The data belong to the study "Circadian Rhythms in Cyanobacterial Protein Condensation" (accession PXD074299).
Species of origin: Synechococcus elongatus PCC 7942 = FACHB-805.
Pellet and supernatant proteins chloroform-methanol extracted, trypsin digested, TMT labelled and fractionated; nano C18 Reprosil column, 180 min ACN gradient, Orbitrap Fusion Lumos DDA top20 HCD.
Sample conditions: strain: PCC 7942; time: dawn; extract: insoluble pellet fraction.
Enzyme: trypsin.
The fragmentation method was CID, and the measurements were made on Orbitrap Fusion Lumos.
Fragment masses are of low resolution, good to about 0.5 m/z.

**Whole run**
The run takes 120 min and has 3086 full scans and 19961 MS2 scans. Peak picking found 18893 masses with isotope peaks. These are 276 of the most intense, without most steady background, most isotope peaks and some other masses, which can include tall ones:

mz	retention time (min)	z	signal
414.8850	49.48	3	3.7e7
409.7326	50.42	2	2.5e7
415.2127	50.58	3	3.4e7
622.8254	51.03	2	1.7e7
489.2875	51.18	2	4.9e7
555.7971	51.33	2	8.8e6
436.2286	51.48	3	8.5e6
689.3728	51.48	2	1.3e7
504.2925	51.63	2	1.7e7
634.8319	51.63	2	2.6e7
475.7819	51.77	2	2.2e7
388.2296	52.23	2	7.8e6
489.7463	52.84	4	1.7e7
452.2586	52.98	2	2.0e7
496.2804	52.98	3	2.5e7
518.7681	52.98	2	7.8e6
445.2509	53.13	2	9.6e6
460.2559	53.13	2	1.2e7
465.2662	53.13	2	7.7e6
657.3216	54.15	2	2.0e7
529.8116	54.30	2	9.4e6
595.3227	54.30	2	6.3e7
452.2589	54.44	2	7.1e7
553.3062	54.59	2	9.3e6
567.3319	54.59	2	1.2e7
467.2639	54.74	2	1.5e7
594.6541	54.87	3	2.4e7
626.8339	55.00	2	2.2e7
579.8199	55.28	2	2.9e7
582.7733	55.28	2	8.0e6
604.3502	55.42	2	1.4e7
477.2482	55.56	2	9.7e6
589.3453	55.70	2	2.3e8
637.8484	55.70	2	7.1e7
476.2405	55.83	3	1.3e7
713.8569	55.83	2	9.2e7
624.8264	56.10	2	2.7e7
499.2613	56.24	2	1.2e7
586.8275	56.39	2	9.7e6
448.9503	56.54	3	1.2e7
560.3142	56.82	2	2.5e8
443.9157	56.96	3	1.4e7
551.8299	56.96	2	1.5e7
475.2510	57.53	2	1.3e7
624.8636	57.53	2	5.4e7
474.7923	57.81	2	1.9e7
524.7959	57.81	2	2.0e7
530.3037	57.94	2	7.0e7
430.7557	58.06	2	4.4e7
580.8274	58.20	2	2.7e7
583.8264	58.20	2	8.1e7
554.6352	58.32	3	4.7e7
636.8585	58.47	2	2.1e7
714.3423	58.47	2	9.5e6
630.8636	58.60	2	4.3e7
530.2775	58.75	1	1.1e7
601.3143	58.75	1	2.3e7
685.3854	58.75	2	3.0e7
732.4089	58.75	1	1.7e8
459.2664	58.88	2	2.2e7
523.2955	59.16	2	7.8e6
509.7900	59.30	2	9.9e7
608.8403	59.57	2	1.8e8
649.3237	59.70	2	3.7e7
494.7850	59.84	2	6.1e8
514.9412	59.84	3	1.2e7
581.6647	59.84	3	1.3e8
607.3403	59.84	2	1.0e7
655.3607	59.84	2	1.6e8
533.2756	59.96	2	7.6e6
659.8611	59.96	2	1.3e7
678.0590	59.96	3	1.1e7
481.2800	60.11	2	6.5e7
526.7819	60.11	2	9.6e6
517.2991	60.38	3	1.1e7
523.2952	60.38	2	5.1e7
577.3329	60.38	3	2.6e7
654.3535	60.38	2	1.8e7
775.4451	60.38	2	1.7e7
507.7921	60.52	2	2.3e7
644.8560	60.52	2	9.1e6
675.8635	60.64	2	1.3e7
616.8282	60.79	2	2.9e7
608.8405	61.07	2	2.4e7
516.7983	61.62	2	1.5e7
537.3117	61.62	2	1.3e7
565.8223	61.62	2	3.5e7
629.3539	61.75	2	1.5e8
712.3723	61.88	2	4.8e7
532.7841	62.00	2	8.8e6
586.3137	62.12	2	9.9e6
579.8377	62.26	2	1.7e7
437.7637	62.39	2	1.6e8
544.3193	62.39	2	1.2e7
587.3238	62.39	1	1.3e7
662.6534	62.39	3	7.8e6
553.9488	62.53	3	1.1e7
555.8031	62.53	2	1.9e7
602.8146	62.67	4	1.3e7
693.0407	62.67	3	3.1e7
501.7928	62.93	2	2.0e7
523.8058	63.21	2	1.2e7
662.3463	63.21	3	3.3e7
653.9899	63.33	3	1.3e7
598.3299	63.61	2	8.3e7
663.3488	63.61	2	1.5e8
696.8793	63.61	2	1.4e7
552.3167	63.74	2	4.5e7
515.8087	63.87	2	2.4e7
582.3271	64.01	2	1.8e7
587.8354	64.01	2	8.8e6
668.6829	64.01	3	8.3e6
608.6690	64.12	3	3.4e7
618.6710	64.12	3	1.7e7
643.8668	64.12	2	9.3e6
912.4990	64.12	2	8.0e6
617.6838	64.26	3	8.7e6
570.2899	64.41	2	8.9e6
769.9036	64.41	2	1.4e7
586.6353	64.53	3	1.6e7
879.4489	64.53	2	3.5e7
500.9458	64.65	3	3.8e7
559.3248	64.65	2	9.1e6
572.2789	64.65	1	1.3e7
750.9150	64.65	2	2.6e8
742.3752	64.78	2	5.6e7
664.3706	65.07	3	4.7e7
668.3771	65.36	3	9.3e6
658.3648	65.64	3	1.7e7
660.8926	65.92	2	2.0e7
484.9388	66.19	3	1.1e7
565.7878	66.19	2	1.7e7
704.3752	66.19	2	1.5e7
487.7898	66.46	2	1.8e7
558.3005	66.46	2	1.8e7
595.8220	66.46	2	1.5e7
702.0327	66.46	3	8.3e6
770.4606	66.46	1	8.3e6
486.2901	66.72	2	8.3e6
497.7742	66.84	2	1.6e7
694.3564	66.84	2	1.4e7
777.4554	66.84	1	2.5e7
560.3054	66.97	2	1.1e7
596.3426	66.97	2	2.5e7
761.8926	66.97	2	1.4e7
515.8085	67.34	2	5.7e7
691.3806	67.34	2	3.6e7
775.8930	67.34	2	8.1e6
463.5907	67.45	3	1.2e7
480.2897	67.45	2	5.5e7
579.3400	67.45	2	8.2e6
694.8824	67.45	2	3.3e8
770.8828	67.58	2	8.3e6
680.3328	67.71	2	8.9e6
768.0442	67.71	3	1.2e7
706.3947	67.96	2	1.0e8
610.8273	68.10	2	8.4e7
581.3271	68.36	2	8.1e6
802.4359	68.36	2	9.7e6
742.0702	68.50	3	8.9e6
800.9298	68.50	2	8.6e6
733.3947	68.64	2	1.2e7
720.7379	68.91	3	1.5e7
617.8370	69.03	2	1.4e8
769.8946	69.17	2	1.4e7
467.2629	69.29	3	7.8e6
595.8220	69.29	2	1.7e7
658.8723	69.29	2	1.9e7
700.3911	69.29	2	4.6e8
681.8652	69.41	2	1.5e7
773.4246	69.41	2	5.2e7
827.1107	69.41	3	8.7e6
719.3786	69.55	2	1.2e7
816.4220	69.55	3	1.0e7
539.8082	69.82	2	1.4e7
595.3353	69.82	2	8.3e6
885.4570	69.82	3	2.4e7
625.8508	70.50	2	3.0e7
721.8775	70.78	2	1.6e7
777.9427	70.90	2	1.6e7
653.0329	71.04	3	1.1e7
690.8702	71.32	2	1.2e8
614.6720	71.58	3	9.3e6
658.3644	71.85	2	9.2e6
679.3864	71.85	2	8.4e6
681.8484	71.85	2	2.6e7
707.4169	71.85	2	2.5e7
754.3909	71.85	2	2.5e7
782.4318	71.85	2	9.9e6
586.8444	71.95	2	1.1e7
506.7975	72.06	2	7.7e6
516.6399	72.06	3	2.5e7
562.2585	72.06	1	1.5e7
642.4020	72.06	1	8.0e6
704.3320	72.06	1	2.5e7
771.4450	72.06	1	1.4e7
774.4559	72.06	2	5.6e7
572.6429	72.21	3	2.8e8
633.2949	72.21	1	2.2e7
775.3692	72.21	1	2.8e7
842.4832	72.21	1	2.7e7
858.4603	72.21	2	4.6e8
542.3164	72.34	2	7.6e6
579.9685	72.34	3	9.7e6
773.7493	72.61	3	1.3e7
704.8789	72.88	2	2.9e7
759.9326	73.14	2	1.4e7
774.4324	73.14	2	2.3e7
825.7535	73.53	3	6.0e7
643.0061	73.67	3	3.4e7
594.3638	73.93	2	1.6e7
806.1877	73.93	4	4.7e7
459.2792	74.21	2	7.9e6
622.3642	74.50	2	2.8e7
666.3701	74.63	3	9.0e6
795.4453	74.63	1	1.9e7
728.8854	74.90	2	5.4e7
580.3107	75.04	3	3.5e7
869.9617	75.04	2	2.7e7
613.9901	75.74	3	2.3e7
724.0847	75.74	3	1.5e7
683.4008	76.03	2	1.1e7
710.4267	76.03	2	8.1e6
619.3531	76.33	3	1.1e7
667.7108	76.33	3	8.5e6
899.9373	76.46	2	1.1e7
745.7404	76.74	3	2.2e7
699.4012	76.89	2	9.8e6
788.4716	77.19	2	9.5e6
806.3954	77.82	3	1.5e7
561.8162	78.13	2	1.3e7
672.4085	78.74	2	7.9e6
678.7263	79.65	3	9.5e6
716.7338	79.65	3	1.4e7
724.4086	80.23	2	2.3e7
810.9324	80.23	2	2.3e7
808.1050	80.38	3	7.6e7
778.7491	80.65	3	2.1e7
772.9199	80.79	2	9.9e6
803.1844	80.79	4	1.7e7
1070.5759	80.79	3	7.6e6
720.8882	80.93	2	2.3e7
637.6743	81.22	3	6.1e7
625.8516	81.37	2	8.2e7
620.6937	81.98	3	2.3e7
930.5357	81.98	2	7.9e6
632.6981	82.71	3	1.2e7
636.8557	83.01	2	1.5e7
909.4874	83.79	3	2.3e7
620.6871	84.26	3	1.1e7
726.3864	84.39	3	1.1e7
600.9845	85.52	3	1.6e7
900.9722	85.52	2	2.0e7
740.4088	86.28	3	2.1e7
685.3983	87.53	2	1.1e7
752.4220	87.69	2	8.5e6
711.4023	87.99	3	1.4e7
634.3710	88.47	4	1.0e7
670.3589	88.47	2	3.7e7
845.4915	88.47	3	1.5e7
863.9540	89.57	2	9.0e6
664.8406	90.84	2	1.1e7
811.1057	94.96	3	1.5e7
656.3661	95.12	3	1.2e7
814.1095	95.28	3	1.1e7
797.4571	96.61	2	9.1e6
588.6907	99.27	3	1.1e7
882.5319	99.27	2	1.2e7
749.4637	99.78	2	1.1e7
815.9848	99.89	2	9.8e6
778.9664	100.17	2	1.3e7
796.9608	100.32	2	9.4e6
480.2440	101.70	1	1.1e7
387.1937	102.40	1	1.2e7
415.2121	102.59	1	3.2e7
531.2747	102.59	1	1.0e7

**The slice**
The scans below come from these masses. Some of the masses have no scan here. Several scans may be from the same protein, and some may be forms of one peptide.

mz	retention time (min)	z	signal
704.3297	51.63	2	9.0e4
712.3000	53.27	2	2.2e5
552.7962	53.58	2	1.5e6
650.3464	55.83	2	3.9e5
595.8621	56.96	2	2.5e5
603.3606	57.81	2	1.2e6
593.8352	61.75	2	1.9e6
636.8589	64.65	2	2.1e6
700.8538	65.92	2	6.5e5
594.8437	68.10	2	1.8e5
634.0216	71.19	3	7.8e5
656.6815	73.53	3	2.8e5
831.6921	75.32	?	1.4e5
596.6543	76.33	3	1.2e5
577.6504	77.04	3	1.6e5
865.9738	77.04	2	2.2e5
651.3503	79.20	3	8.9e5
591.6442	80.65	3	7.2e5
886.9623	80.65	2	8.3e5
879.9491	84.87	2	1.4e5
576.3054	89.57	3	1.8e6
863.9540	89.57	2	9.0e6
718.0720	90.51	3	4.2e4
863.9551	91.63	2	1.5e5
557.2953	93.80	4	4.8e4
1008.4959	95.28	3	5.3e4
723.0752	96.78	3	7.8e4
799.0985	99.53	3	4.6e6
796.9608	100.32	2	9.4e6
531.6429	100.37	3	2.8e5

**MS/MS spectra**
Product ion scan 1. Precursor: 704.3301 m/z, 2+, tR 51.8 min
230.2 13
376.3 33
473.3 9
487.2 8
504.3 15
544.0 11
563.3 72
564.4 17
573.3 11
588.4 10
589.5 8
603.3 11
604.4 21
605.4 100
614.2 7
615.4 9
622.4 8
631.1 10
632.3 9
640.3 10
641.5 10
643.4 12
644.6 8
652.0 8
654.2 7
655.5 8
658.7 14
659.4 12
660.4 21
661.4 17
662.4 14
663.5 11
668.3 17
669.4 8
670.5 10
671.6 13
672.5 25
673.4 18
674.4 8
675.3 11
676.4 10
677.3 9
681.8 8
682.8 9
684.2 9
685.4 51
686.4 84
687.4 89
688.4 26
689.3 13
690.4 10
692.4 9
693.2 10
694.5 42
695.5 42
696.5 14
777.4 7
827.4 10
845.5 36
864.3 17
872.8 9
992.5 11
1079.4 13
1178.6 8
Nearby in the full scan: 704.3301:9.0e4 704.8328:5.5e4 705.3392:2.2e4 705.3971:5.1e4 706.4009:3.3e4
Matches:
1. TQVSGASDVPSM[Oxidation]GR, 0.90
2. TQVSGASDVP[Oxidation]SMGR, 0.10
Too few site-determining ions to place the modification firmly.
Source protein: Cytochrome b6-f complex iron-sulfur subunit (petC, Q31NV7)
Peak identities, taking the likeliest candidate: b2 230.2 | b5 473.3 | y5 563.3 | y5 M+1 564.4 | a7 603.3 | b7-NH3 614.2 | y13^2 654.2 | y7 777.4 | b9-H2O 827.4 | b9 845.5 | y8 864.3 | y10 992.5 | y11 1079.4 | y12 1178.6

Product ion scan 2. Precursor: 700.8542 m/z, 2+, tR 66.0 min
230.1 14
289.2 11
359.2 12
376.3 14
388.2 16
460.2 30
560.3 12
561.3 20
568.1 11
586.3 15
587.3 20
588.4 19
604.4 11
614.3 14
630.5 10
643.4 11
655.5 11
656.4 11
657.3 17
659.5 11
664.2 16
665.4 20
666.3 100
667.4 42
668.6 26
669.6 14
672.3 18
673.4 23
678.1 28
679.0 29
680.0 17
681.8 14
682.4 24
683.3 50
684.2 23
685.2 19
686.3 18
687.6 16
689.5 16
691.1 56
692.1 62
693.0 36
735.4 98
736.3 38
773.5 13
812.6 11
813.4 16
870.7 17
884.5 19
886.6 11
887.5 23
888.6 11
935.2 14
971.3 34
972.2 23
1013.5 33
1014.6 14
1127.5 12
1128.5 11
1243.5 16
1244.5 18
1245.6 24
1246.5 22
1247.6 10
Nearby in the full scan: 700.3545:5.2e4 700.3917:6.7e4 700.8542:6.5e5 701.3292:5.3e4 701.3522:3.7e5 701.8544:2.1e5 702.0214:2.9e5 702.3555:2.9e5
Matches:
1. [TMT6plex]-GTYDFAENVR, 0.99
Source protein: Uncharacterized protein (Synpcc7942_0213, Q31RS4)
Peak identities: y3 or b2 388.2 | b4 666.3 | b4 M+1 667.4 | precursor-H2O^2 692.1 | y6 735.4 | y6 M+1 736.3 | b5 813.4 | b6 884.5 | y8 1013.5 | y8 M+1 1014.6 | b8 1127.5 | b8 M+1 1128.5

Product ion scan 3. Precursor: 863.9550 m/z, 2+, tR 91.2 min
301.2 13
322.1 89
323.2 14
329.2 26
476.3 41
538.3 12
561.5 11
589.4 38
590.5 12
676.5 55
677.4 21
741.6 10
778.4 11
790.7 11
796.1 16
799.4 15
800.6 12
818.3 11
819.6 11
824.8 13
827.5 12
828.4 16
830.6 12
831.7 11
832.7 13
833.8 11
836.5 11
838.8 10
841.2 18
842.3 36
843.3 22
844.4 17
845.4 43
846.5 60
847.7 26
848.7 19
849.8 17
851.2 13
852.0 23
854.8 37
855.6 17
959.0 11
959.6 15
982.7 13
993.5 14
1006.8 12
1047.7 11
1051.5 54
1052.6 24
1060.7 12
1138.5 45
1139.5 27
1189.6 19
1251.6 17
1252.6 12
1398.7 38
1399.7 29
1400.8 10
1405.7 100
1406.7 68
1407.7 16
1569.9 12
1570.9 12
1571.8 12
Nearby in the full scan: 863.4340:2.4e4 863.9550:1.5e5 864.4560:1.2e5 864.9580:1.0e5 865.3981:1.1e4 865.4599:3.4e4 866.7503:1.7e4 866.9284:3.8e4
Matches:
1. [TMT6plex]-VFLSPWTETDFR, 0.99
Source protein: Cytochrome b6-f complex iron-sulfur subunit (petC, Q31NV7)
Peak identities: a1 301.2 | y2 322.1 | b1 329.2 | b2 476.3 | y4 538.3 | b3 589.4 | b3 M+1 590.5 | b4 676.5 | b4 M+1 677.4 | precursor-H2O^2 854.8 | b6 959.6 | y8 1051.5 | y8 M+1 1052.6 | b7 1060.7 | y9 1138.5 | y9 M+1 1139.5 | b8 1189.6 | y10 1251.6 | y10 M+1 1252.6 | y11 1398.7 | y11 M+1 1399.7 | b10 1405.7 | b10 M+1 1406.7

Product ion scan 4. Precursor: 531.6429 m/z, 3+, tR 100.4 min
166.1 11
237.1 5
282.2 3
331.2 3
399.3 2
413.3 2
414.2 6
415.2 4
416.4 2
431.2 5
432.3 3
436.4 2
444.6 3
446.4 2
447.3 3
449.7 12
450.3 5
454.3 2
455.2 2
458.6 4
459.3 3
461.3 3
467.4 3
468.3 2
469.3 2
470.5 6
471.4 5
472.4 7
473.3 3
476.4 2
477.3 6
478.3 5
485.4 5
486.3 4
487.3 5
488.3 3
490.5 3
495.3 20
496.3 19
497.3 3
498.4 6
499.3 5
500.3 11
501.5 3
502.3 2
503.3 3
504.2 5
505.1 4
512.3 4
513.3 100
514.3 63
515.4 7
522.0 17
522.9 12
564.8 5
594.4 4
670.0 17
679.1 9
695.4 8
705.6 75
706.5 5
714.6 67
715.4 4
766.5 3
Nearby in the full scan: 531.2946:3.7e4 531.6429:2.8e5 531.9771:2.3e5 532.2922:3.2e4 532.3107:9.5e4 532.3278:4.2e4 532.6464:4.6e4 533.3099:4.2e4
Matches:
1. [TMT6plex]-ELLELATFPLAF, 0.90
Source protein: Uncharacterized protein (Synpcc7942_2262, Q31KX7)
Peak identities: y1 166.1 | y4 447.3 | b6^2 449.7 | b2 472.4 | b2 M+1 473.3 | b7^2 500.3 | y5 594.4 | b10-H2O^2 670.0 | b10^2 679.1 | y6 695.4 | b11-H2O^2 705.6 | b4 or b11^2 714.6 | y7 766.5

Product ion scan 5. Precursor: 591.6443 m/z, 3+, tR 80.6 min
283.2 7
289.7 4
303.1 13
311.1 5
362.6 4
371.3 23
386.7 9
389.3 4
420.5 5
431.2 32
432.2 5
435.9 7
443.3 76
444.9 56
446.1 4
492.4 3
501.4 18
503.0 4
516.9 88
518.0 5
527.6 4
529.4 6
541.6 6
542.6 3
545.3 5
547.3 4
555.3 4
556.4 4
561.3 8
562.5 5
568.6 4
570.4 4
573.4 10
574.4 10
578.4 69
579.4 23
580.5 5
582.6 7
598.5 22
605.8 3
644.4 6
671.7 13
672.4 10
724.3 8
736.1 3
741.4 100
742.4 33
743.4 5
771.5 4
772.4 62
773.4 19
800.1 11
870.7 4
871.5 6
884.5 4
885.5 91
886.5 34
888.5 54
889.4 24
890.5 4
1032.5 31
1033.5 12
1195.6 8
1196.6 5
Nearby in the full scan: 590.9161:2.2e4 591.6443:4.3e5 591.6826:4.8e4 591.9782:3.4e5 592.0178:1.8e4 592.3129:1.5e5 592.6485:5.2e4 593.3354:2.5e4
Matches:
1. [TMT6plex]-IGEDQLFYFQQR, 0.99
Source protein: Iron-regulated ABC transporter membrane component SufB (Synpcc7942_1735, Q31MF4)
Peak identities: y4^2 289.7 | y2 303.1 | y5^2 371.3 | b5^2 386.7 | y3 431.2 | y3 M+1 432.2 | b6^2 443.3 | y6^2 444.9 | y7^2 or a3 501.4 | b7^2 516.9 | b3 529.4 | y4-NH3 561.3 | y4 578.4 | y4 M+1 579.4 | b8^2 598.5 | b4 644.4 | b9^2 671.7 | y5-NH3 724.3 | y5 741.4 | y5 M+1 742.4 | b5 772.4 | b5 M+1 773.4 | b11^2 800.1 | b6 885.5 | b6 M+1 886.5 | y6 888.5 | y6 M+1 889.4 | b7 1032.5 | b7 M+1 1033.5 | b8 1195.6 | b8 M+1 1196.6

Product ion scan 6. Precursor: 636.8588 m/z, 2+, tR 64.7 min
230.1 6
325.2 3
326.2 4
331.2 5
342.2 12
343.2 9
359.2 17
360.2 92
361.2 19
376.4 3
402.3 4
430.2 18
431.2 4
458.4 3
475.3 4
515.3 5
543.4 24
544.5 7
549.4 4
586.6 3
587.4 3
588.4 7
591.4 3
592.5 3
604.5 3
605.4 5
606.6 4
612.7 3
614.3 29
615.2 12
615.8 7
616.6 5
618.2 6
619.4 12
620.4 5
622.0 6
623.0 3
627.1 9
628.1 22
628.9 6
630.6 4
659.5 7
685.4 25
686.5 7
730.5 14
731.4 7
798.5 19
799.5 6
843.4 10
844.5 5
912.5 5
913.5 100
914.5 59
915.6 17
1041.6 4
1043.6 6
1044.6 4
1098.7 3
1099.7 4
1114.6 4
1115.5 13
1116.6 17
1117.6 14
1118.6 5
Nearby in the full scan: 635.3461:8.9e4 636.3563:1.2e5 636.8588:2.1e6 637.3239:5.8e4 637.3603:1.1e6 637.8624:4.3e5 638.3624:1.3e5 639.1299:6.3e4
Matches:
1. [TMT6plex]-EAIAALDQGR, 0.99
Source protein: DEAD/DEAH box helicase-like (Synpcc7942_1324, Q31NL5)
Peak identities: a1 331.2 | y3-H2O 342.2 | b1 359.2 | y3 360.2 | y3 M+1 361.2 | a2 402.3 | b2 430.2 | b2 M+1 431.2 | y4 475.3 | a3 515.3 | b3 543.4 | b3 M+1 544.5 | y5 588.4 | b4 614.3 | b4 M+1 615.2 | precursor-H2O^2 628.1 | b5 685.4 | b5 M+1 686.5 | y7 730.5 | y7 M+1 731.4 | b6 798.5 | b6 M+1 799.5 | y8 843.4 | y8 M+1 844.5 | b7 913.5 | y9 914.5 | y9 M+1 915.6 | b8 1041.6 | b9 1098.7

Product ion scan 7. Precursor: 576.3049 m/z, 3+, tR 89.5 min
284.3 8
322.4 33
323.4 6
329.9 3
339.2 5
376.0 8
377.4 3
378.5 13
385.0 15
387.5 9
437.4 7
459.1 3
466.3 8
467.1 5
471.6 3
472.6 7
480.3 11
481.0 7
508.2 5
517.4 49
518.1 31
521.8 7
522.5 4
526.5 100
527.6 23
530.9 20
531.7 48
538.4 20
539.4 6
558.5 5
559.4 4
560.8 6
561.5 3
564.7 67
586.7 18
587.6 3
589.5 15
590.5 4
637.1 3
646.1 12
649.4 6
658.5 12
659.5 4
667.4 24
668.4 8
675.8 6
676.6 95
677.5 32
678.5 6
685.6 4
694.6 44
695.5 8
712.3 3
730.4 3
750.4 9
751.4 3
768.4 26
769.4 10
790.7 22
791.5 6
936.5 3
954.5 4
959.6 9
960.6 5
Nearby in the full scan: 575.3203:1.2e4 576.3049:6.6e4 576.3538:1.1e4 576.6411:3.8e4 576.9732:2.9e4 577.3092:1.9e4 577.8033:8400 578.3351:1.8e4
The same neutral mass as scan 3, in a different charge state, but 2 min earlier. Shared peaks include scan 3's b3, b4, b6, y2 and y4.
Matches:
1. [TMT6plex]-VFLSPWTETDFR, 0.99
Source protein: Cytochrome b6-f complex iron-sulfur subunit (petC, Q31NV7)
Peak identities: y2 322.4 | y6-H2O^2 376.0 | y6^2 385.0 | b5^2 387.5 | y3 437.4 | b6^2 480.3 | y8-H2O^2 517.4 | y8^2 526.5 | b7^2 530.9 | y4 538.4 | y4 M+1 539.4 | b8-H2O^2 586.7 | b3 589.5 | b3 M+1 590.5 | b9^2 646.1 | y5-H2O 649.4 | b4-H2O 658.5 | b4-H2O M+1 659.5 | y5 667.4 | y5 M+1 668.4 | b4 676.6 | b4 M+1 677.5 | b10-H2O^2 694.6 | y6-H2O 750.4 | y6 768.4 | y6 M+1 769.4 | y7 954.5 | b6 959.6 | b6 M+1 960.6

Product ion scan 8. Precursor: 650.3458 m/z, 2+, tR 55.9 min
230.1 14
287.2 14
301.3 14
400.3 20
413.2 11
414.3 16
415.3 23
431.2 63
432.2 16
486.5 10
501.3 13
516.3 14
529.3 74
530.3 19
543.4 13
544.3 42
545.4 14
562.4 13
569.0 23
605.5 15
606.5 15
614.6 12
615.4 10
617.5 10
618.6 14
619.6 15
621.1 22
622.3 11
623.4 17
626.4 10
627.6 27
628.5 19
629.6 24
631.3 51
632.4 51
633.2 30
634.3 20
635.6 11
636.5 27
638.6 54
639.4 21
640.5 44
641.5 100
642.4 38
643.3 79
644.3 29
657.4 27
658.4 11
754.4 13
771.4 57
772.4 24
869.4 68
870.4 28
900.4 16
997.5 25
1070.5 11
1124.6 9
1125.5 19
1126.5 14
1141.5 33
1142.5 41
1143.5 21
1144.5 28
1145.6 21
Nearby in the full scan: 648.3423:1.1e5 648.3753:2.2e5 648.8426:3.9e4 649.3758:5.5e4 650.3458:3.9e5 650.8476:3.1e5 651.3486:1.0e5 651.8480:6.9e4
Matches:
1. [TMT6plex]-GLENPEQQR, 0.99
Source protein: Integral membrane protein TerC (Synpcc7942_0549, Q31QT8)
Peak identities: b1 287.2 | b2 400.3 | y3-H2O 413.2 | y3 431.2 | y3 M+1 432.2 | a3 501.3 | b3 529.3 | b3 M+1 530.3 | b4-NH3 626.4 | precursor-H2O^2 641.5 | b4 643.3 | b4 M+1 644.3 | y5 657.4 | y5 M+1 658.4 | y6-NH3 754.4 | y6 771.4 | y6 M+1 772.4 | b6 869.4 | b6 M+1 870.4 | y7 900.4 | b7 997.5 | b8 1125.5 | b8 M+1 1126.5

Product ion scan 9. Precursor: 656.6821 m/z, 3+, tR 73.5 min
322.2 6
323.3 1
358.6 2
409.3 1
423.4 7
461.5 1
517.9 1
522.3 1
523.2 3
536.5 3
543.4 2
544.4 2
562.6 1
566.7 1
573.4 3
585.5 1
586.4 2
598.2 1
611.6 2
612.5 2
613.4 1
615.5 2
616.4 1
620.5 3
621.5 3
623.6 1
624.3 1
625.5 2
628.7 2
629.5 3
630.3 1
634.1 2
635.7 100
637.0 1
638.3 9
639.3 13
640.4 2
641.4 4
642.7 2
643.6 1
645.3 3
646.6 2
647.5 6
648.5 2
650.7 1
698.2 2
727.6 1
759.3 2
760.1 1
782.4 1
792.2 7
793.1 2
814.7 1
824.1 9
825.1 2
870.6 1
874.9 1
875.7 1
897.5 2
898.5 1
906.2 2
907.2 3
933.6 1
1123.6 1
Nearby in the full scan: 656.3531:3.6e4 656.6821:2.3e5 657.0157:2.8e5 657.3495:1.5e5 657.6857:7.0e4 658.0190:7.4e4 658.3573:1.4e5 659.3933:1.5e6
Matches:
1. [TMT6plex]-K[TMT6plex]EEPEWM[Oxidation]LEFR, 0.90
Source protein: Iron-regulated ABC transporter membrane component SufB (Synpcc7942_1735, Q31MF4)
Peak identities: y2 322.2 | b3^2 423.4 | b5^2 536.5 | b6-H2O^2 620.5 | b6^2 629.5 | b9^2 824.1

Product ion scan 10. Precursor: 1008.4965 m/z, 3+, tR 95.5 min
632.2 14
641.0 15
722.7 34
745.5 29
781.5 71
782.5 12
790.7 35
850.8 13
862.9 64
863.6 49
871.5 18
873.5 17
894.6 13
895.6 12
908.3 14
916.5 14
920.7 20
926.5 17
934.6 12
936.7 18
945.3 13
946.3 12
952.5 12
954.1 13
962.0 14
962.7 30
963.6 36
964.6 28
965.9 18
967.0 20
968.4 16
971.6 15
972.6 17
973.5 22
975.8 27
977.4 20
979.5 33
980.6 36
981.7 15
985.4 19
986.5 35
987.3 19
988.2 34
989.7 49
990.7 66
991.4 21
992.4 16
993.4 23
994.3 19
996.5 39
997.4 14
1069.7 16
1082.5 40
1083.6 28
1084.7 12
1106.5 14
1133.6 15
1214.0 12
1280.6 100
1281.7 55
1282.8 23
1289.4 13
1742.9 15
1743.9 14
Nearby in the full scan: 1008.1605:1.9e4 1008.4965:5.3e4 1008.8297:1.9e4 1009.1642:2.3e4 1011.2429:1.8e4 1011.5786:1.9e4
Matches:
1. [TMT6plex]-FAALIQEMGC[Carbamidomethyl]QTYPTPNFGDTLYR with an M+1 precursor, 0.90
Source protein: Flavin-containing monoamine oxidase (Synpcc7942_0369, Q31RB8)
Peak identities: b4 632.2 | y11^2 641.0 | y12^2 722.7 | b5 745.5 | b12-H2O^2 781.5 | b12^2 790.7 | b13-H2O^2 862.9 | y7 871.5 | b6 873.5 | b14^2 920.7 | y16^2 945.3 | b15-H2O^2 962.0 | y8-NH3 968.4 | y8 985.4 | y9 1082.5 | y9 M+1 1083.6 | b8 1133.6 | y11 1280.6 | y11 M+1 1281.7 | b13 1742.9 | b13 M+1 1743.9

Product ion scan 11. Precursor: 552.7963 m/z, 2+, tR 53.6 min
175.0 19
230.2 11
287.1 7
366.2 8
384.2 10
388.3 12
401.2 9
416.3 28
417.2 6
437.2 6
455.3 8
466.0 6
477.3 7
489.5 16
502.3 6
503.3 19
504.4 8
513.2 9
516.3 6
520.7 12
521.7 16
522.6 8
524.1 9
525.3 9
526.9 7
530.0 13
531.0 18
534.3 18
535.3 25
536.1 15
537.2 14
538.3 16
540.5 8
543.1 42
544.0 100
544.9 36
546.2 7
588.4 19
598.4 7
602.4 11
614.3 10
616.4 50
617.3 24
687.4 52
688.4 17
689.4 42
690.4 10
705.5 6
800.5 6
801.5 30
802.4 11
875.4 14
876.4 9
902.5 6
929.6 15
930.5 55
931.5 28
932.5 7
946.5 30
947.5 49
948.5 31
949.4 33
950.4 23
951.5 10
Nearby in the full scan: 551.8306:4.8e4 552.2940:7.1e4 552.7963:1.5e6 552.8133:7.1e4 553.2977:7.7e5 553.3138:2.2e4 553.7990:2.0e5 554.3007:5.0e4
Matches:
1. [TMT6plex]-GESIANER, 0.99
Source protein: Elongator protein 3 (Synpcc7942_0799, Q31Q38)
Peak identities: y1 175.0 | a2 388.3 | y3-NH3 401.2 | b2 416.3 | b2 M+1 417.2 | b3 503.3 | b3 M+1 504.4 | precursor-H2O^2 544.0 | a4 588.4 | b4-H2O 598.4 | y5 602.4 | b4 616.4 | b4 M+1 617.3 | b5 687.4 | b5 M+1 688.4 | y6 689.4 | y6 M+1 690.4 | y7-H2O 800.5 | b6 801.5 | b6 M+1 802.4 | a7 902.5 | b7 930.5 | b7 M+1 931.5

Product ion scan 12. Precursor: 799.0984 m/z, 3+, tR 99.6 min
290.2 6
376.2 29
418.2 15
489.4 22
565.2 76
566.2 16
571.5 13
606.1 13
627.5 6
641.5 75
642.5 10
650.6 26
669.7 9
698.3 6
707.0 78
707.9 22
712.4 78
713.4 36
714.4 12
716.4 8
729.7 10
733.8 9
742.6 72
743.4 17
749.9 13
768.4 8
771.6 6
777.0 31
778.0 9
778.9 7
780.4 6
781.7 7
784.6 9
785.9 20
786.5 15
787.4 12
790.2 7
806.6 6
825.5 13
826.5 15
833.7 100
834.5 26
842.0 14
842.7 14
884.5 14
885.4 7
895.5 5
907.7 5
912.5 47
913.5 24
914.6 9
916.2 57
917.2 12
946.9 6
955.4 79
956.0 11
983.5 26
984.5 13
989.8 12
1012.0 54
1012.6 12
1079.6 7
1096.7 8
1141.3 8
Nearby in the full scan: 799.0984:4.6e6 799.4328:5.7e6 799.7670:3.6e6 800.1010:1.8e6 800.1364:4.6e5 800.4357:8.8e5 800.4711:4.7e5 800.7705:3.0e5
Matches:
1. [TMT6plex]-VGGLASGLGAESAIASLFFQDR, 0.99
Source protein: FIST C-domain domain-containing protein (Synpcc7942_0360, Q31RC7)
Peak identities: y2 290.2 | y3 418.2 | y4 565.2 | y4 M+1 566.2 | b11^2 571.5 | b12-H2O^2 606.1 | b5 627.5 | b13-H2O^2 641.5 | b13^2 650.6 | b14^2 707.0 | y5 712.4 | y5 M+1 713.4 | b15^2 742.6 | b7 771.6 | b16-H2O^2 777.0 | b16^2 785.9 | y6 825.5 | b17-H2O^2 833.7 | b17^2 842.7 | b8 884.5 | b8 M+1 885.4 | y7-NH3 895.5 | y7 912.5 | y7 M+1 913.5 | b18^2 916.2 | y8 983.5 | y8 M+1 984.5 | b19^2 989.8 | b10 1012.6 | y9-NH3 1079.6 | y9 1096.7

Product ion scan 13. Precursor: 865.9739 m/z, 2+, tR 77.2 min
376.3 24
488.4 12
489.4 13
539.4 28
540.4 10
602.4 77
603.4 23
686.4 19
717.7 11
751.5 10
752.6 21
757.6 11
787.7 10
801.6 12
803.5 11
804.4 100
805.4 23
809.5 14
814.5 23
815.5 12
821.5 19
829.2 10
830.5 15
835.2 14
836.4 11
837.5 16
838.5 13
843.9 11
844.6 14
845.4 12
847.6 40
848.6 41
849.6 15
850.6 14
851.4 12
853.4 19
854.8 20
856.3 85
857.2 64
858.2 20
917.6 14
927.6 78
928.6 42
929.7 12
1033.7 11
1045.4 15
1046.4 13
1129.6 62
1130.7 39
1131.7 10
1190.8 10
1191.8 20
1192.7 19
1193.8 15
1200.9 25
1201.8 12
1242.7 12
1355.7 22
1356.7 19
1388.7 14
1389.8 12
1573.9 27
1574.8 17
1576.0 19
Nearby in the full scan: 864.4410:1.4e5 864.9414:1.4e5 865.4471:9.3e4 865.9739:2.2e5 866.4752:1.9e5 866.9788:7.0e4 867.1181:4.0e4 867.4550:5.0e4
Matches:
1. [TMT6plex]-LGSDSDLGAFYK[TMT6plex], 0.99
Source protein: THUMP domain-containing protein (syc0288_d, A0A0H3JZS7)
Peak identities: y1 376.3 | y2 539.4 | y2 M+1 540.4 | b4 602.4 | b4 M+1 603.4 | y3 686.4 | y4 757.6 | b6 804.4 | b6 M+1 805.4 | y5 814.5 | y5 M+1 815.5 | b7 917.6 | y6 927.6 | y6 M+1 928.6 | b9 1045.4 | b9 M+1 1046.4 | y8 1129.6 | y8 M+1 1130.7 | b11 1355.7 | b11 M+1 1356.7 | y11 1388.7 | y11 M+1 1389.8

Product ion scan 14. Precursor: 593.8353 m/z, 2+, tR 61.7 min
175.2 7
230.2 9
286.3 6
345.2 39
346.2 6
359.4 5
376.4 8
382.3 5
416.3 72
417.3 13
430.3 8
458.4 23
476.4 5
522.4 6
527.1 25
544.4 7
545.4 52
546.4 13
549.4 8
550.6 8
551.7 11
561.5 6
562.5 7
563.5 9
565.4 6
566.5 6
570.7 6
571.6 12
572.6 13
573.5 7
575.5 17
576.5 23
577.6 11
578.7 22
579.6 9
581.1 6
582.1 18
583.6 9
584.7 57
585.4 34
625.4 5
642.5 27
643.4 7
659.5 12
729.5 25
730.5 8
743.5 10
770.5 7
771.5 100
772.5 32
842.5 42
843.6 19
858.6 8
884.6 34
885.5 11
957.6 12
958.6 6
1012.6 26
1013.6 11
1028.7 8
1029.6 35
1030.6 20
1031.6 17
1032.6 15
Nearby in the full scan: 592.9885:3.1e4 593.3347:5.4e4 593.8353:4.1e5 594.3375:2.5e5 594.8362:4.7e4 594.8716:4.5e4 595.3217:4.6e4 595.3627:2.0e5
Matches:
1. [TMT6plex]-DLSPELQR, 0.99
Source protein: FIST C-domain domain-containing protein (Synpcc7942_0360, Q31RC7)
Peak identities: y1 175.2 | y2-NH3 286.3 | b1 345.2 | y3 416.3 | y3 M+1 417.3 | a2 430.3 | b2 458.4 | y4 or b3 545.4 | precursor-H2O^2 584.7 | y5 or b4 642.5 | y6 729.5 | y6 M+1 730.5 | a5 743.5 | b5 771.5 | b5 M+1 772.5 | y7 842.5 | y7 M+1 843.6 | b6 884.6 | b6 M+1 885.5 | b7 1012.6 | b7 M+1 1013.6

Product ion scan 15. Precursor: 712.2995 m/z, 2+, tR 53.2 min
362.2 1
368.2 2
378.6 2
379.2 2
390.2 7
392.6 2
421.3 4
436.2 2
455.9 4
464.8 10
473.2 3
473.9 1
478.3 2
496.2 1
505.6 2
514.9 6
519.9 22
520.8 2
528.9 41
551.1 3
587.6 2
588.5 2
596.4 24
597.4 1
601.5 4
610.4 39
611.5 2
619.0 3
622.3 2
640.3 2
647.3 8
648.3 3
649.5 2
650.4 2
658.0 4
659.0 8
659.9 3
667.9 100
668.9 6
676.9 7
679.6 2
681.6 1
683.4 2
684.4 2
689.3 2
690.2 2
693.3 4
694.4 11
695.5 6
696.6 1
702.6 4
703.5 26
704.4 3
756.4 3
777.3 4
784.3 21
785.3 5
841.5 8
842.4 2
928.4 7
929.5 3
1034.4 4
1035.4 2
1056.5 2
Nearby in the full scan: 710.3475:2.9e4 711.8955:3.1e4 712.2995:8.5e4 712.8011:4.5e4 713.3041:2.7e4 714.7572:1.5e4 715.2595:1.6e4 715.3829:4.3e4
Matches:
1. [TMT6plex]-C[Carbamidomethyl]PC[Carbamidomethyl]HGSQYDA, 0.99
Source protein: Cytochrome b6-f complex iron-sulfur subunit (petC, Q31NV7)
Peak identities: b1 390.2 | b6^2 464.8 | y4 496.2 | b7-H2O^2 519.9 | b7^2 528.9 | b8^2 610.4 | y6-H2O 622.3 | y6 640.3 | b3 647.3 | b3 M+1 648.3 | b9^2 667.9 | precursor-H2O^2 703.5 | a4 756.4 | y7 777.3 | b4 784.3 | b4 M+1 785.3 | b5 841.5 | b5 M+1 842.4 | b6 928.4 | b6 M+1 929.5 | y9 1034.4 | y9 M+1 1035.4

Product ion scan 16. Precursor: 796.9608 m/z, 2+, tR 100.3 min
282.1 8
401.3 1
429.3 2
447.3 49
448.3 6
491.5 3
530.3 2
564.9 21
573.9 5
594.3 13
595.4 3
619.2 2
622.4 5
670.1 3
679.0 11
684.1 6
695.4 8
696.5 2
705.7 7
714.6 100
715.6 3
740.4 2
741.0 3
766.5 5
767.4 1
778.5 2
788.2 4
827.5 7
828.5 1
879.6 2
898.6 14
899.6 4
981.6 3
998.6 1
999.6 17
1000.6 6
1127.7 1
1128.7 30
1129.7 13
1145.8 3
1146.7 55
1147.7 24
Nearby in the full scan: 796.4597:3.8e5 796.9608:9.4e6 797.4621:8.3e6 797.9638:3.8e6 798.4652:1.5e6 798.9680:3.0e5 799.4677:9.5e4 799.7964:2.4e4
The same neutral mass as scan 4, at another charge and at about the same time. Shared peaks include that scan's y4, y5, y6 and y7.
Matches:
1. [TMT6plex]-ELLELATFPLAF, 0.90
Source protein: Uncharacterized protein (Synpcc7942_2262, Q31KX7)
Peak identities: y4 447.3 | y4 M+1 448.3 | y5 594.3 | y5 M+1 595.4 | y6 695.4 | b4 714.6 | b4 M+1 715.6 | y7 766.5 | y7 M+1 767.4 | precursor-H2O^2 788.2 | b5 827.5 | b5 M+1 828.5 | b6 898.6 | b6 M+1 899.6 | b7-H2O 981.6 | b7 999.6 | b7 M+1 1000.6 | b8-H2O 1128.7 | b8-H2O M+1 1129.7 | b8 1146.7 | b8 M+1 1147.7

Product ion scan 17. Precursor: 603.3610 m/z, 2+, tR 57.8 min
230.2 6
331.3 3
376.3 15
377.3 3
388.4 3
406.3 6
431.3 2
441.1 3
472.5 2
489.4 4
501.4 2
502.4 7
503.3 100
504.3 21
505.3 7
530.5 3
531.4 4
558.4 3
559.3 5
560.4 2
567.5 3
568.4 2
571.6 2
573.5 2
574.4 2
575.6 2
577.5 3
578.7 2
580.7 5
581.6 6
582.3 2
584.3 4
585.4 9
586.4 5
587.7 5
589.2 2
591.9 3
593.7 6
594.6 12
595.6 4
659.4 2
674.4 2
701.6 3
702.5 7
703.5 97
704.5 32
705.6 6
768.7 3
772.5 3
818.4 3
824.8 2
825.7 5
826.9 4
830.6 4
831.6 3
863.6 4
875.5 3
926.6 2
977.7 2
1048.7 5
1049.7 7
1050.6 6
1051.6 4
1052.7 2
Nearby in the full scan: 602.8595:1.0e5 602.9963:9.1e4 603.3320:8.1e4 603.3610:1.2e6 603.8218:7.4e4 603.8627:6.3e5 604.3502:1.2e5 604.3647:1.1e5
Matches:
1. [TMT6plex]-TGN[Deamidated]VVEK[TMT6plex], 0.95
Source protein: Elongation factor P (efp, Q54760)
Peak identities: b1 331.3 | y1 376.3 | y1 M+1 377.3 | b2 388.4 | b3 503.3 | b3 M+1 504.3 | b4-H2O 584.3 | b4-NH3 585.4 | precursor-H2O^2 594.6 | b5 701.6 | y4 703.5 | y4 M+1 704.5 | y5 818.4 | b6 830.6 | y6 875.5

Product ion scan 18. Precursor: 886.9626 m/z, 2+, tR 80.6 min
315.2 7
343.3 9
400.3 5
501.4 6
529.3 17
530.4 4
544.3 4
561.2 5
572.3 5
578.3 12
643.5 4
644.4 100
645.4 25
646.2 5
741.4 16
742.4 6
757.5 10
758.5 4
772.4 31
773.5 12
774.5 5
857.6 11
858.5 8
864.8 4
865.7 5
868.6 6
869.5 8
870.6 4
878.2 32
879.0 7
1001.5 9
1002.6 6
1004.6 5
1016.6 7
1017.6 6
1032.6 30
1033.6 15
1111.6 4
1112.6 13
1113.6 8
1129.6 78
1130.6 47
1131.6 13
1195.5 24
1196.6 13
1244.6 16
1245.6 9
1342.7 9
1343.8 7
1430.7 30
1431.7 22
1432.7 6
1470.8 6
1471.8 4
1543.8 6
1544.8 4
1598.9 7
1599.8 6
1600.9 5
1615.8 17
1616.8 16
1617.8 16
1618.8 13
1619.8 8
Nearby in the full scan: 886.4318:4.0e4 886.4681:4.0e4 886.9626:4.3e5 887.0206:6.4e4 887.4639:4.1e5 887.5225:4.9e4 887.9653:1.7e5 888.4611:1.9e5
Same neutral mass as scan 5, at another charge and at about the same time. The peaks in common include that scan's b3, b4, b5, b7, b8, y4 and y5.
Matches:
1. [TMT6plex]-IGEDQLFYFQQR, 0.99
Source protein: Iron-regulated ABC transporter membrane component SufB (Synpcc7942_1735, Q31MF4)
Peak identities: a1 315.2 | b1 343.3 | b2 400.3 | a3 501.4 | b3 529.3 | b3 M+1 530.4 | y4 578.3 | b4 644.4 | b4 M+1 645.4 | y5 741.4 | y5 M+1 742.4 | b5 772.4 | b5 M+1 773.5 | b6-NH3 868.6 | precursor-H2O^2 878.2 | y7 1001.5 | y7 M+1 1002.6 | a7 1004.6 | b7 1032.6 | b7 M+1 1033.6 | y8-H2O 1111.6 | y8-NH3 1112.6 | y8-NH3 M+1 1113.6 | y8 1129.6 | y8 M+1 1130.6 | b8 1195.5 | b8 M+1 1196.6 | y9 1244.6 | y9 M+1 1245.6 | b9 1342.7 | b9 M+1 1343.8 | y11 1430.7 | y11 M+1 1431.7 | b10 1470.8 | b10 M+1 1471.8 | b11 1598.9 | b11 M+1 1599.8

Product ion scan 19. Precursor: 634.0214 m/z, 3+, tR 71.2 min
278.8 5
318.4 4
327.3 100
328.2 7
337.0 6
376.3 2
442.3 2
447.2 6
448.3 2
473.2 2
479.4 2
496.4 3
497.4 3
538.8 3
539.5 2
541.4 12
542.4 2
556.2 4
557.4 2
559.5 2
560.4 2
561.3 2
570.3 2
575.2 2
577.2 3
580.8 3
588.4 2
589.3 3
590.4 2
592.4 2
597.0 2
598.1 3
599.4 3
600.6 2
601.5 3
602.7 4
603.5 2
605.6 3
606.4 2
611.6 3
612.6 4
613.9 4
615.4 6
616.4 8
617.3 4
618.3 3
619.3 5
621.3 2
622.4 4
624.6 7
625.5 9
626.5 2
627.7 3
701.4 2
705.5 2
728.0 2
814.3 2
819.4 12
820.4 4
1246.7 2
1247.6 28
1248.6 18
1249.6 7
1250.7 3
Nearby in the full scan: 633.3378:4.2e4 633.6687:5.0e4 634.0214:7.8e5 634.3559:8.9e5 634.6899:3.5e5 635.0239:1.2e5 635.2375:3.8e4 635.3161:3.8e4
Matches:
1. [TMT6plex]-IVYVDLEADPPQRR, 0.90
Source protein: Uncharacterized protein (Synpcc7942_2262, Q31KX7)
Peak identities: y5^2 327.3 | y9^2 541.4 | y4 556.2 | b5 819.4 | b5 M+1 820.4 | b9 1247.6 | b9 M+1 1248.6

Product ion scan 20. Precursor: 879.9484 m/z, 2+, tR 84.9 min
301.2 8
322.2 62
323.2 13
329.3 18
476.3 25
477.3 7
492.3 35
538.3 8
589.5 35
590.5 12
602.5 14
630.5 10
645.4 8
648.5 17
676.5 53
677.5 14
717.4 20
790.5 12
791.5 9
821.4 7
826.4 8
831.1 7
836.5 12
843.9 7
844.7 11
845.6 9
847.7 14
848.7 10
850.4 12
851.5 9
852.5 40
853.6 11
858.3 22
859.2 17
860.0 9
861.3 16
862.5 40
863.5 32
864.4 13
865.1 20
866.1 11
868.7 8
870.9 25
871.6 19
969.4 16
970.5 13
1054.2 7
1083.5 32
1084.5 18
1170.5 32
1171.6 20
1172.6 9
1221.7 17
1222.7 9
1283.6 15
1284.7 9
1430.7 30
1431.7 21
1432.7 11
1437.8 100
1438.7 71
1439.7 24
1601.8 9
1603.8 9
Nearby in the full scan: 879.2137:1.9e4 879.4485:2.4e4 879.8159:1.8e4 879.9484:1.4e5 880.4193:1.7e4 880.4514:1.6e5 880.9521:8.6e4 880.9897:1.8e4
Relative to scan 3, the neutral mass is about 31.99 Da heavier. The peaks in common include scan 3's b1, b2, b3, b4, y2 and y4. Shifted by that mass: scan 3's b8 to 1221.7, b10 to 1437.8, y8 to 1083.5, y9 to 1170.5, y10 to 1283.6.
Matches:
1. [TMT6plex]-VFLSPW[Dioxidation]TETDFR, 0.85
2. something unlisted, 0.15
Source protein: Cytochrome b6-f complex iron-sulfur subunit (petC, Q31NV7)
Peak identities: a1 301.2 | y2 322.2 | b1 329.3 | b2 476.3 | b2 M+1 477.3 | y4 538.3 | b3 589.5 | b3 M+1 590.5 | a4 648.5 | b4 676.5 | b4 M+1 677.5 | precursor-H2O^2 870.9 | y7-NH3 969.4 | y8 1083.5 | y8 M+1 1084.5 | y9 1170.5 | y9 M+1 1171.6 | b8 1221.7 | b8 M+1 1222.7 | y10 1283.6 | y10 M+1 1284.7 | y11 1430.7 | y11 M+1 1431.7 | b10 1437.8 | b10 M+1 1438.7

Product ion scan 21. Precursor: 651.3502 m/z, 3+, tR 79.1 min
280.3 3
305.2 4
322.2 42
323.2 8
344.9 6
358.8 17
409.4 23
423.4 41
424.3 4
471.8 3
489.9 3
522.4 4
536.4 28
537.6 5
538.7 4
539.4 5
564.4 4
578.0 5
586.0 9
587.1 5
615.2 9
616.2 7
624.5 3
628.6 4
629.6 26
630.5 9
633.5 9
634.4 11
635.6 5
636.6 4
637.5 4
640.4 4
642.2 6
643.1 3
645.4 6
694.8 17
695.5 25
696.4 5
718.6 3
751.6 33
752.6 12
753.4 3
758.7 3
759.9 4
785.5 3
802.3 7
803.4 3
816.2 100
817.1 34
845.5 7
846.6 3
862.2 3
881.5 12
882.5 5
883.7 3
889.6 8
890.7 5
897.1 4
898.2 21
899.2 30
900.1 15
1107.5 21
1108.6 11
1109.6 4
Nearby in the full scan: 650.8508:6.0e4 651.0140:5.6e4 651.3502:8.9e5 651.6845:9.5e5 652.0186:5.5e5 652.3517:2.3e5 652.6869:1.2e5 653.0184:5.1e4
Against scan 9, this peptide measures about 16.00 Da lighter. The peaks in common include scan 9's b3^2, b5^2, b6^2 and y2. Moved by the same mass, divided by the ion's charge: that scan's b9^2 to 816.2.
Matches:
1. [TMT6plex]-K[TMT6plex]EEPEWMLEFR, 0.99
Source protein: Iron-regulated ABC transporter membrane component SufB (Synpcc7942_1735, Q31MF4)
Peak identities: y2-NH3 305.2 | y2 322.2 | b2^2 358.8 | b3^2 423.4 | b5^2 536.4 | y4 564.4 | b6^2 629.6 | b7^2 694.8 | b8^2 751.6 | b9^2 816.2 | b3 845.5 | b3 M+1 846.6 | y6 881.5 | y6 M+1 882.5 | b10^2 889.6 | y8 1107.5 | y8 M+1 1108.6

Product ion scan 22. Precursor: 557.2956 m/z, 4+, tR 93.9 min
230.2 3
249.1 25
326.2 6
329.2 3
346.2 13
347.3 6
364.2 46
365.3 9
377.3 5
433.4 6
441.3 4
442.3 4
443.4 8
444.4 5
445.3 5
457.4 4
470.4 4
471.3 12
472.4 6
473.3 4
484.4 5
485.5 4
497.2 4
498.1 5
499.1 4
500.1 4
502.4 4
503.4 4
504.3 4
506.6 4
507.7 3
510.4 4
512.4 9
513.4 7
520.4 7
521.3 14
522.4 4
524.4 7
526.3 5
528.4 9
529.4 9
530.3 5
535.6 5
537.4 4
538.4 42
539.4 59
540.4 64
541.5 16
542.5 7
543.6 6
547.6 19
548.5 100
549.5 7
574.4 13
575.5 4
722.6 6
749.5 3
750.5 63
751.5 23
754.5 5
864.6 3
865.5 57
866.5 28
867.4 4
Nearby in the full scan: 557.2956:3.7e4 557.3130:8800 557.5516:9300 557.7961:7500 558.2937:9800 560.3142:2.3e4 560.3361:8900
Matches:
1. [TMT6plex]-EYDNLESAGYGAVALVGLR, 0.90
Source protein: Integral membrane protein TerC (Synpcc7942_0549, Q31QT8)
Peak identities: y7^2 364.2 | y11^2 538.4 | y5-H2O 539.4 | y5-NH3 540.4 | y5-NH3 M+1 541.5 | b12^2 750.5 | b5 864.6

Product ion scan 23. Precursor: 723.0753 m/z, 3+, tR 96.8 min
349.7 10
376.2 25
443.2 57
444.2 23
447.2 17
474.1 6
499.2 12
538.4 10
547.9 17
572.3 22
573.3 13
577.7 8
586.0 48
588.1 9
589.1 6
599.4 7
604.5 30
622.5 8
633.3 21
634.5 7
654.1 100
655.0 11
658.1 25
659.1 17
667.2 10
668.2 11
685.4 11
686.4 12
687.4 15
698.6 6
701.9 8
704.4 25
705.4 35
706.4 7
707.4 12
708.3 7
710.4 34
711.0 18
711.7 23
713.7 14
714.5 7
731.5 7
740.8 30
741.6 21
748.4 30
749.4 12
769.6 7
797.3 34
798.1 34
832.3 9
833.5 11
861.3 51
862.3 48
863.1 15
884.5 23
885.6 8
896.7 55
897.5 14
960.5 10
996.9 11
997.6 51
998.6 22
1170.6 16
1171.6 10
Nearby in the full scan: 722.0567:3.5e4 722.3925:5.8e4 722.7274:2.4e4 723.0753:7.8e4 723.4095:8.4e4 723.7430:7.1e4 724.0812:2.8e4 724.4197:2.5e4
Matches:
1. [TMT6plex]-QQLVADLPLVIDWANSR, 0.99
Source protein: DNA polymerase III, alpha subunit / Intein (Synpcc7942_0570, Q31QR7)
Peak identities: y3 376.2 | y4 447.2 | b8^2 547.9 | y10^2 586.0 | b3 599.4 | b9^2 604.5 | y5 633.3 | y5 M+1 634.5 | b10^2 654.1 | b4 698.6 | b11^2 710.4 | y6 748.4 | y6 M+1 749.4 | b5 769.6 | y7 861.3 | b6 884.5 | b6 M+1 885.6 | b14^2 896.7 | y8 960.5 | b7 997.6 | b7 M+1 998.6 | y10 1170.6 | y10 M+1 1171.6

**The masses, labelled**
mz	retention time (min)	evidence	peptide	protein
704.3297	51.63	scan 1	TQVSGASDVPSM[Oxidation]GR (site uncertain)	petC
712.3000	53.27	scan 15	[TMT6plex]-C[Carbamidomethyl]PC[Carbamidomethyl]HGSQYDA	petC
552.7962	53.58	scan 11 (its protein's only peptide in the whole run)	[TMT6plex]-GESIANER	Elongator protein 3 (Q31Q38) (rests on one peptide)
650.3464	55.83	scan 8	[TMT6plex]-GLENPEQQR	Integral membrane protein TerC (Q31QT8)
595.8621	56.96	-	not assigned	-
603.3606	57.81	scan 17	[TMT6plex]-TGN[Deamidated]VVEK[TMT6plex]	efp
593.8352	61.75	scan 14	[TMT6plex]-DLSPELQR	FIST C-domain domain-containing protein (Q31RC7)
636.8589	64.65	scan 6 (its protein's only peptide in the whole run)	[TMT6plex]-EAIAALDQGR	DEAD/DEAH box helicase-like (Q31NL5) (rests on one peptide)
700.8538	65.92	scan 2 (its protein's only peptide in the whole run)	[TMT6plex]-GTYDFAENVR	Uncharacterized protein (Q31RS4) (rests on one peptide)
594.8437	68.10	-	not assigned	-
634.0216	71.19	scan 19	[TMT6plex]-IVYVDLEADPPQRR	Uncharacterized protein (Q31KX7)
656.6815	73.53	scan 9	[TMT6plex]-K[TMT6plex]EEPEWM[Oxidation]LEFR	Iron-regulated ABC transporter membrane component SufB (Q31MF4)
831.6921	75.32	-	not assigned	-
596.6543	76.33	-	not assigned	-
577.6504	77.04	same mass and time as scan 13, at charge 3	[TMT6plex]-LGSDSDLGAFYK[TMT6plex]	THUMP domain-containing protein (A0A0H3JZS7)
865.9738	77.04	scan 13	[TMT6plex]-LGSDSDLGAFYK[TMT6plex]	THUMP domain-containing protein (A0A0H3JZS7)
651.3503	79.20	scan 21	[TMT6plex]-K[TMT6plex]EEPEWMLEFR	Iron-regulated ABC transporter membrane component SufB (Q31MF4)
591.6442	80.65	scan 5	[TMT6plex]-IGEDQLFYFQQR	Iron-regulated ABC transporter membrane component SufB (Q31MF4)
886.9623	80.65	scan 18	[TMT6plex]-IGEDQLFYFQQR	Iron-regulated ABC transporter membrane component SufB (Q31MF4)
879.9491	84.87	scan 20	[TMT6plex]-VFLSPW[Dioxidation]TETDFR	petC
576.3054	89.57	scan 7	[TMT6plex]-VFLSPWTETDFR	petC
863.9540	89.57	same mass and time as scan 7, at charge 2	[TMT6plex]-VFLSPWTETDFR	petC
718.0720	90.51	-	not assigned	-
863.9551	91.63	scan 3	[TMT6plex]-VFLSPWTETDFR	petC
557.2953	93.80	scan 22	[TMT6plex]-EYDNLESAGYGAVALVGLR	Integral membrane protein TerC (Q31QT8)
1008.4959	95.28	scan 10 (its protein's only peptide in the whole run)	[TMT6plex]-FAALIQEMGC[Carbamidomethyl]QTYPTPNFGDTLYR with an M+1 precursor	Flavin-containing monoamine oxidase (Q31RB8) (rests on one peptide)
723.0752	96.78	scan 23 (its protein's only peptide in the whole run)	[TMT6plex]-QQLVADLPLVIDWANSR	DNA polymerase III, alpha subunit / Intein (Q31QR7) (rests on one peptide)
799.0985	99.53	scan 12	[TMT6plex]-VGGLASGLGAESAIASLFFQDR	FIST C-domain domain-containing protein (Q31RC7)
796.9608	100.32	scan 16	[TMT6plex]-ELLELATFPLAF	Uncharacterized protein (Q31KX7)
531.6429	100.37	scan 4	[TMT6plex]-ELLELATFPLAF	Uncharacterized protein (Q31KX7)

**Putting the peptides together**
- Scans 1, 3, 7, 15 and 20: 3 peptides of Cytochrome b6-f complex iron-sulfur subunit (petC, Q31NV7). These scans cover residues 2-15, 126-135 and 160-171 of its 179 residues.
- Scans 4, 16 and 19: 2 peptides of Uncharacterized protein (Synpcc7942_2262, Q31KX7). These scans cover residues 48-61 and 184-195 of its 469 residues.
- Scans 5, 9, 18 and 21: 2 peptides of Iron-regulated ABC transporter membrane component SufB (Synpcc7942_1735, Q31MF4). These scans cover residues 42-52 and 424-435 of its 479 residues.
- Scans 8 and 22: 2 peptides of Integral membrane protein TerC (Synpcc7942_0549, Q31QT8). These scans cover residues 53-61 and 182-200 of its 253 residues.
- Scans 12 and 14: 2 peptides of FIST C-domain domain-containing protein (Synpcc7942_0360, Q31RC7). These scans cover residues 162-183 and 247-254 of its 398 residues.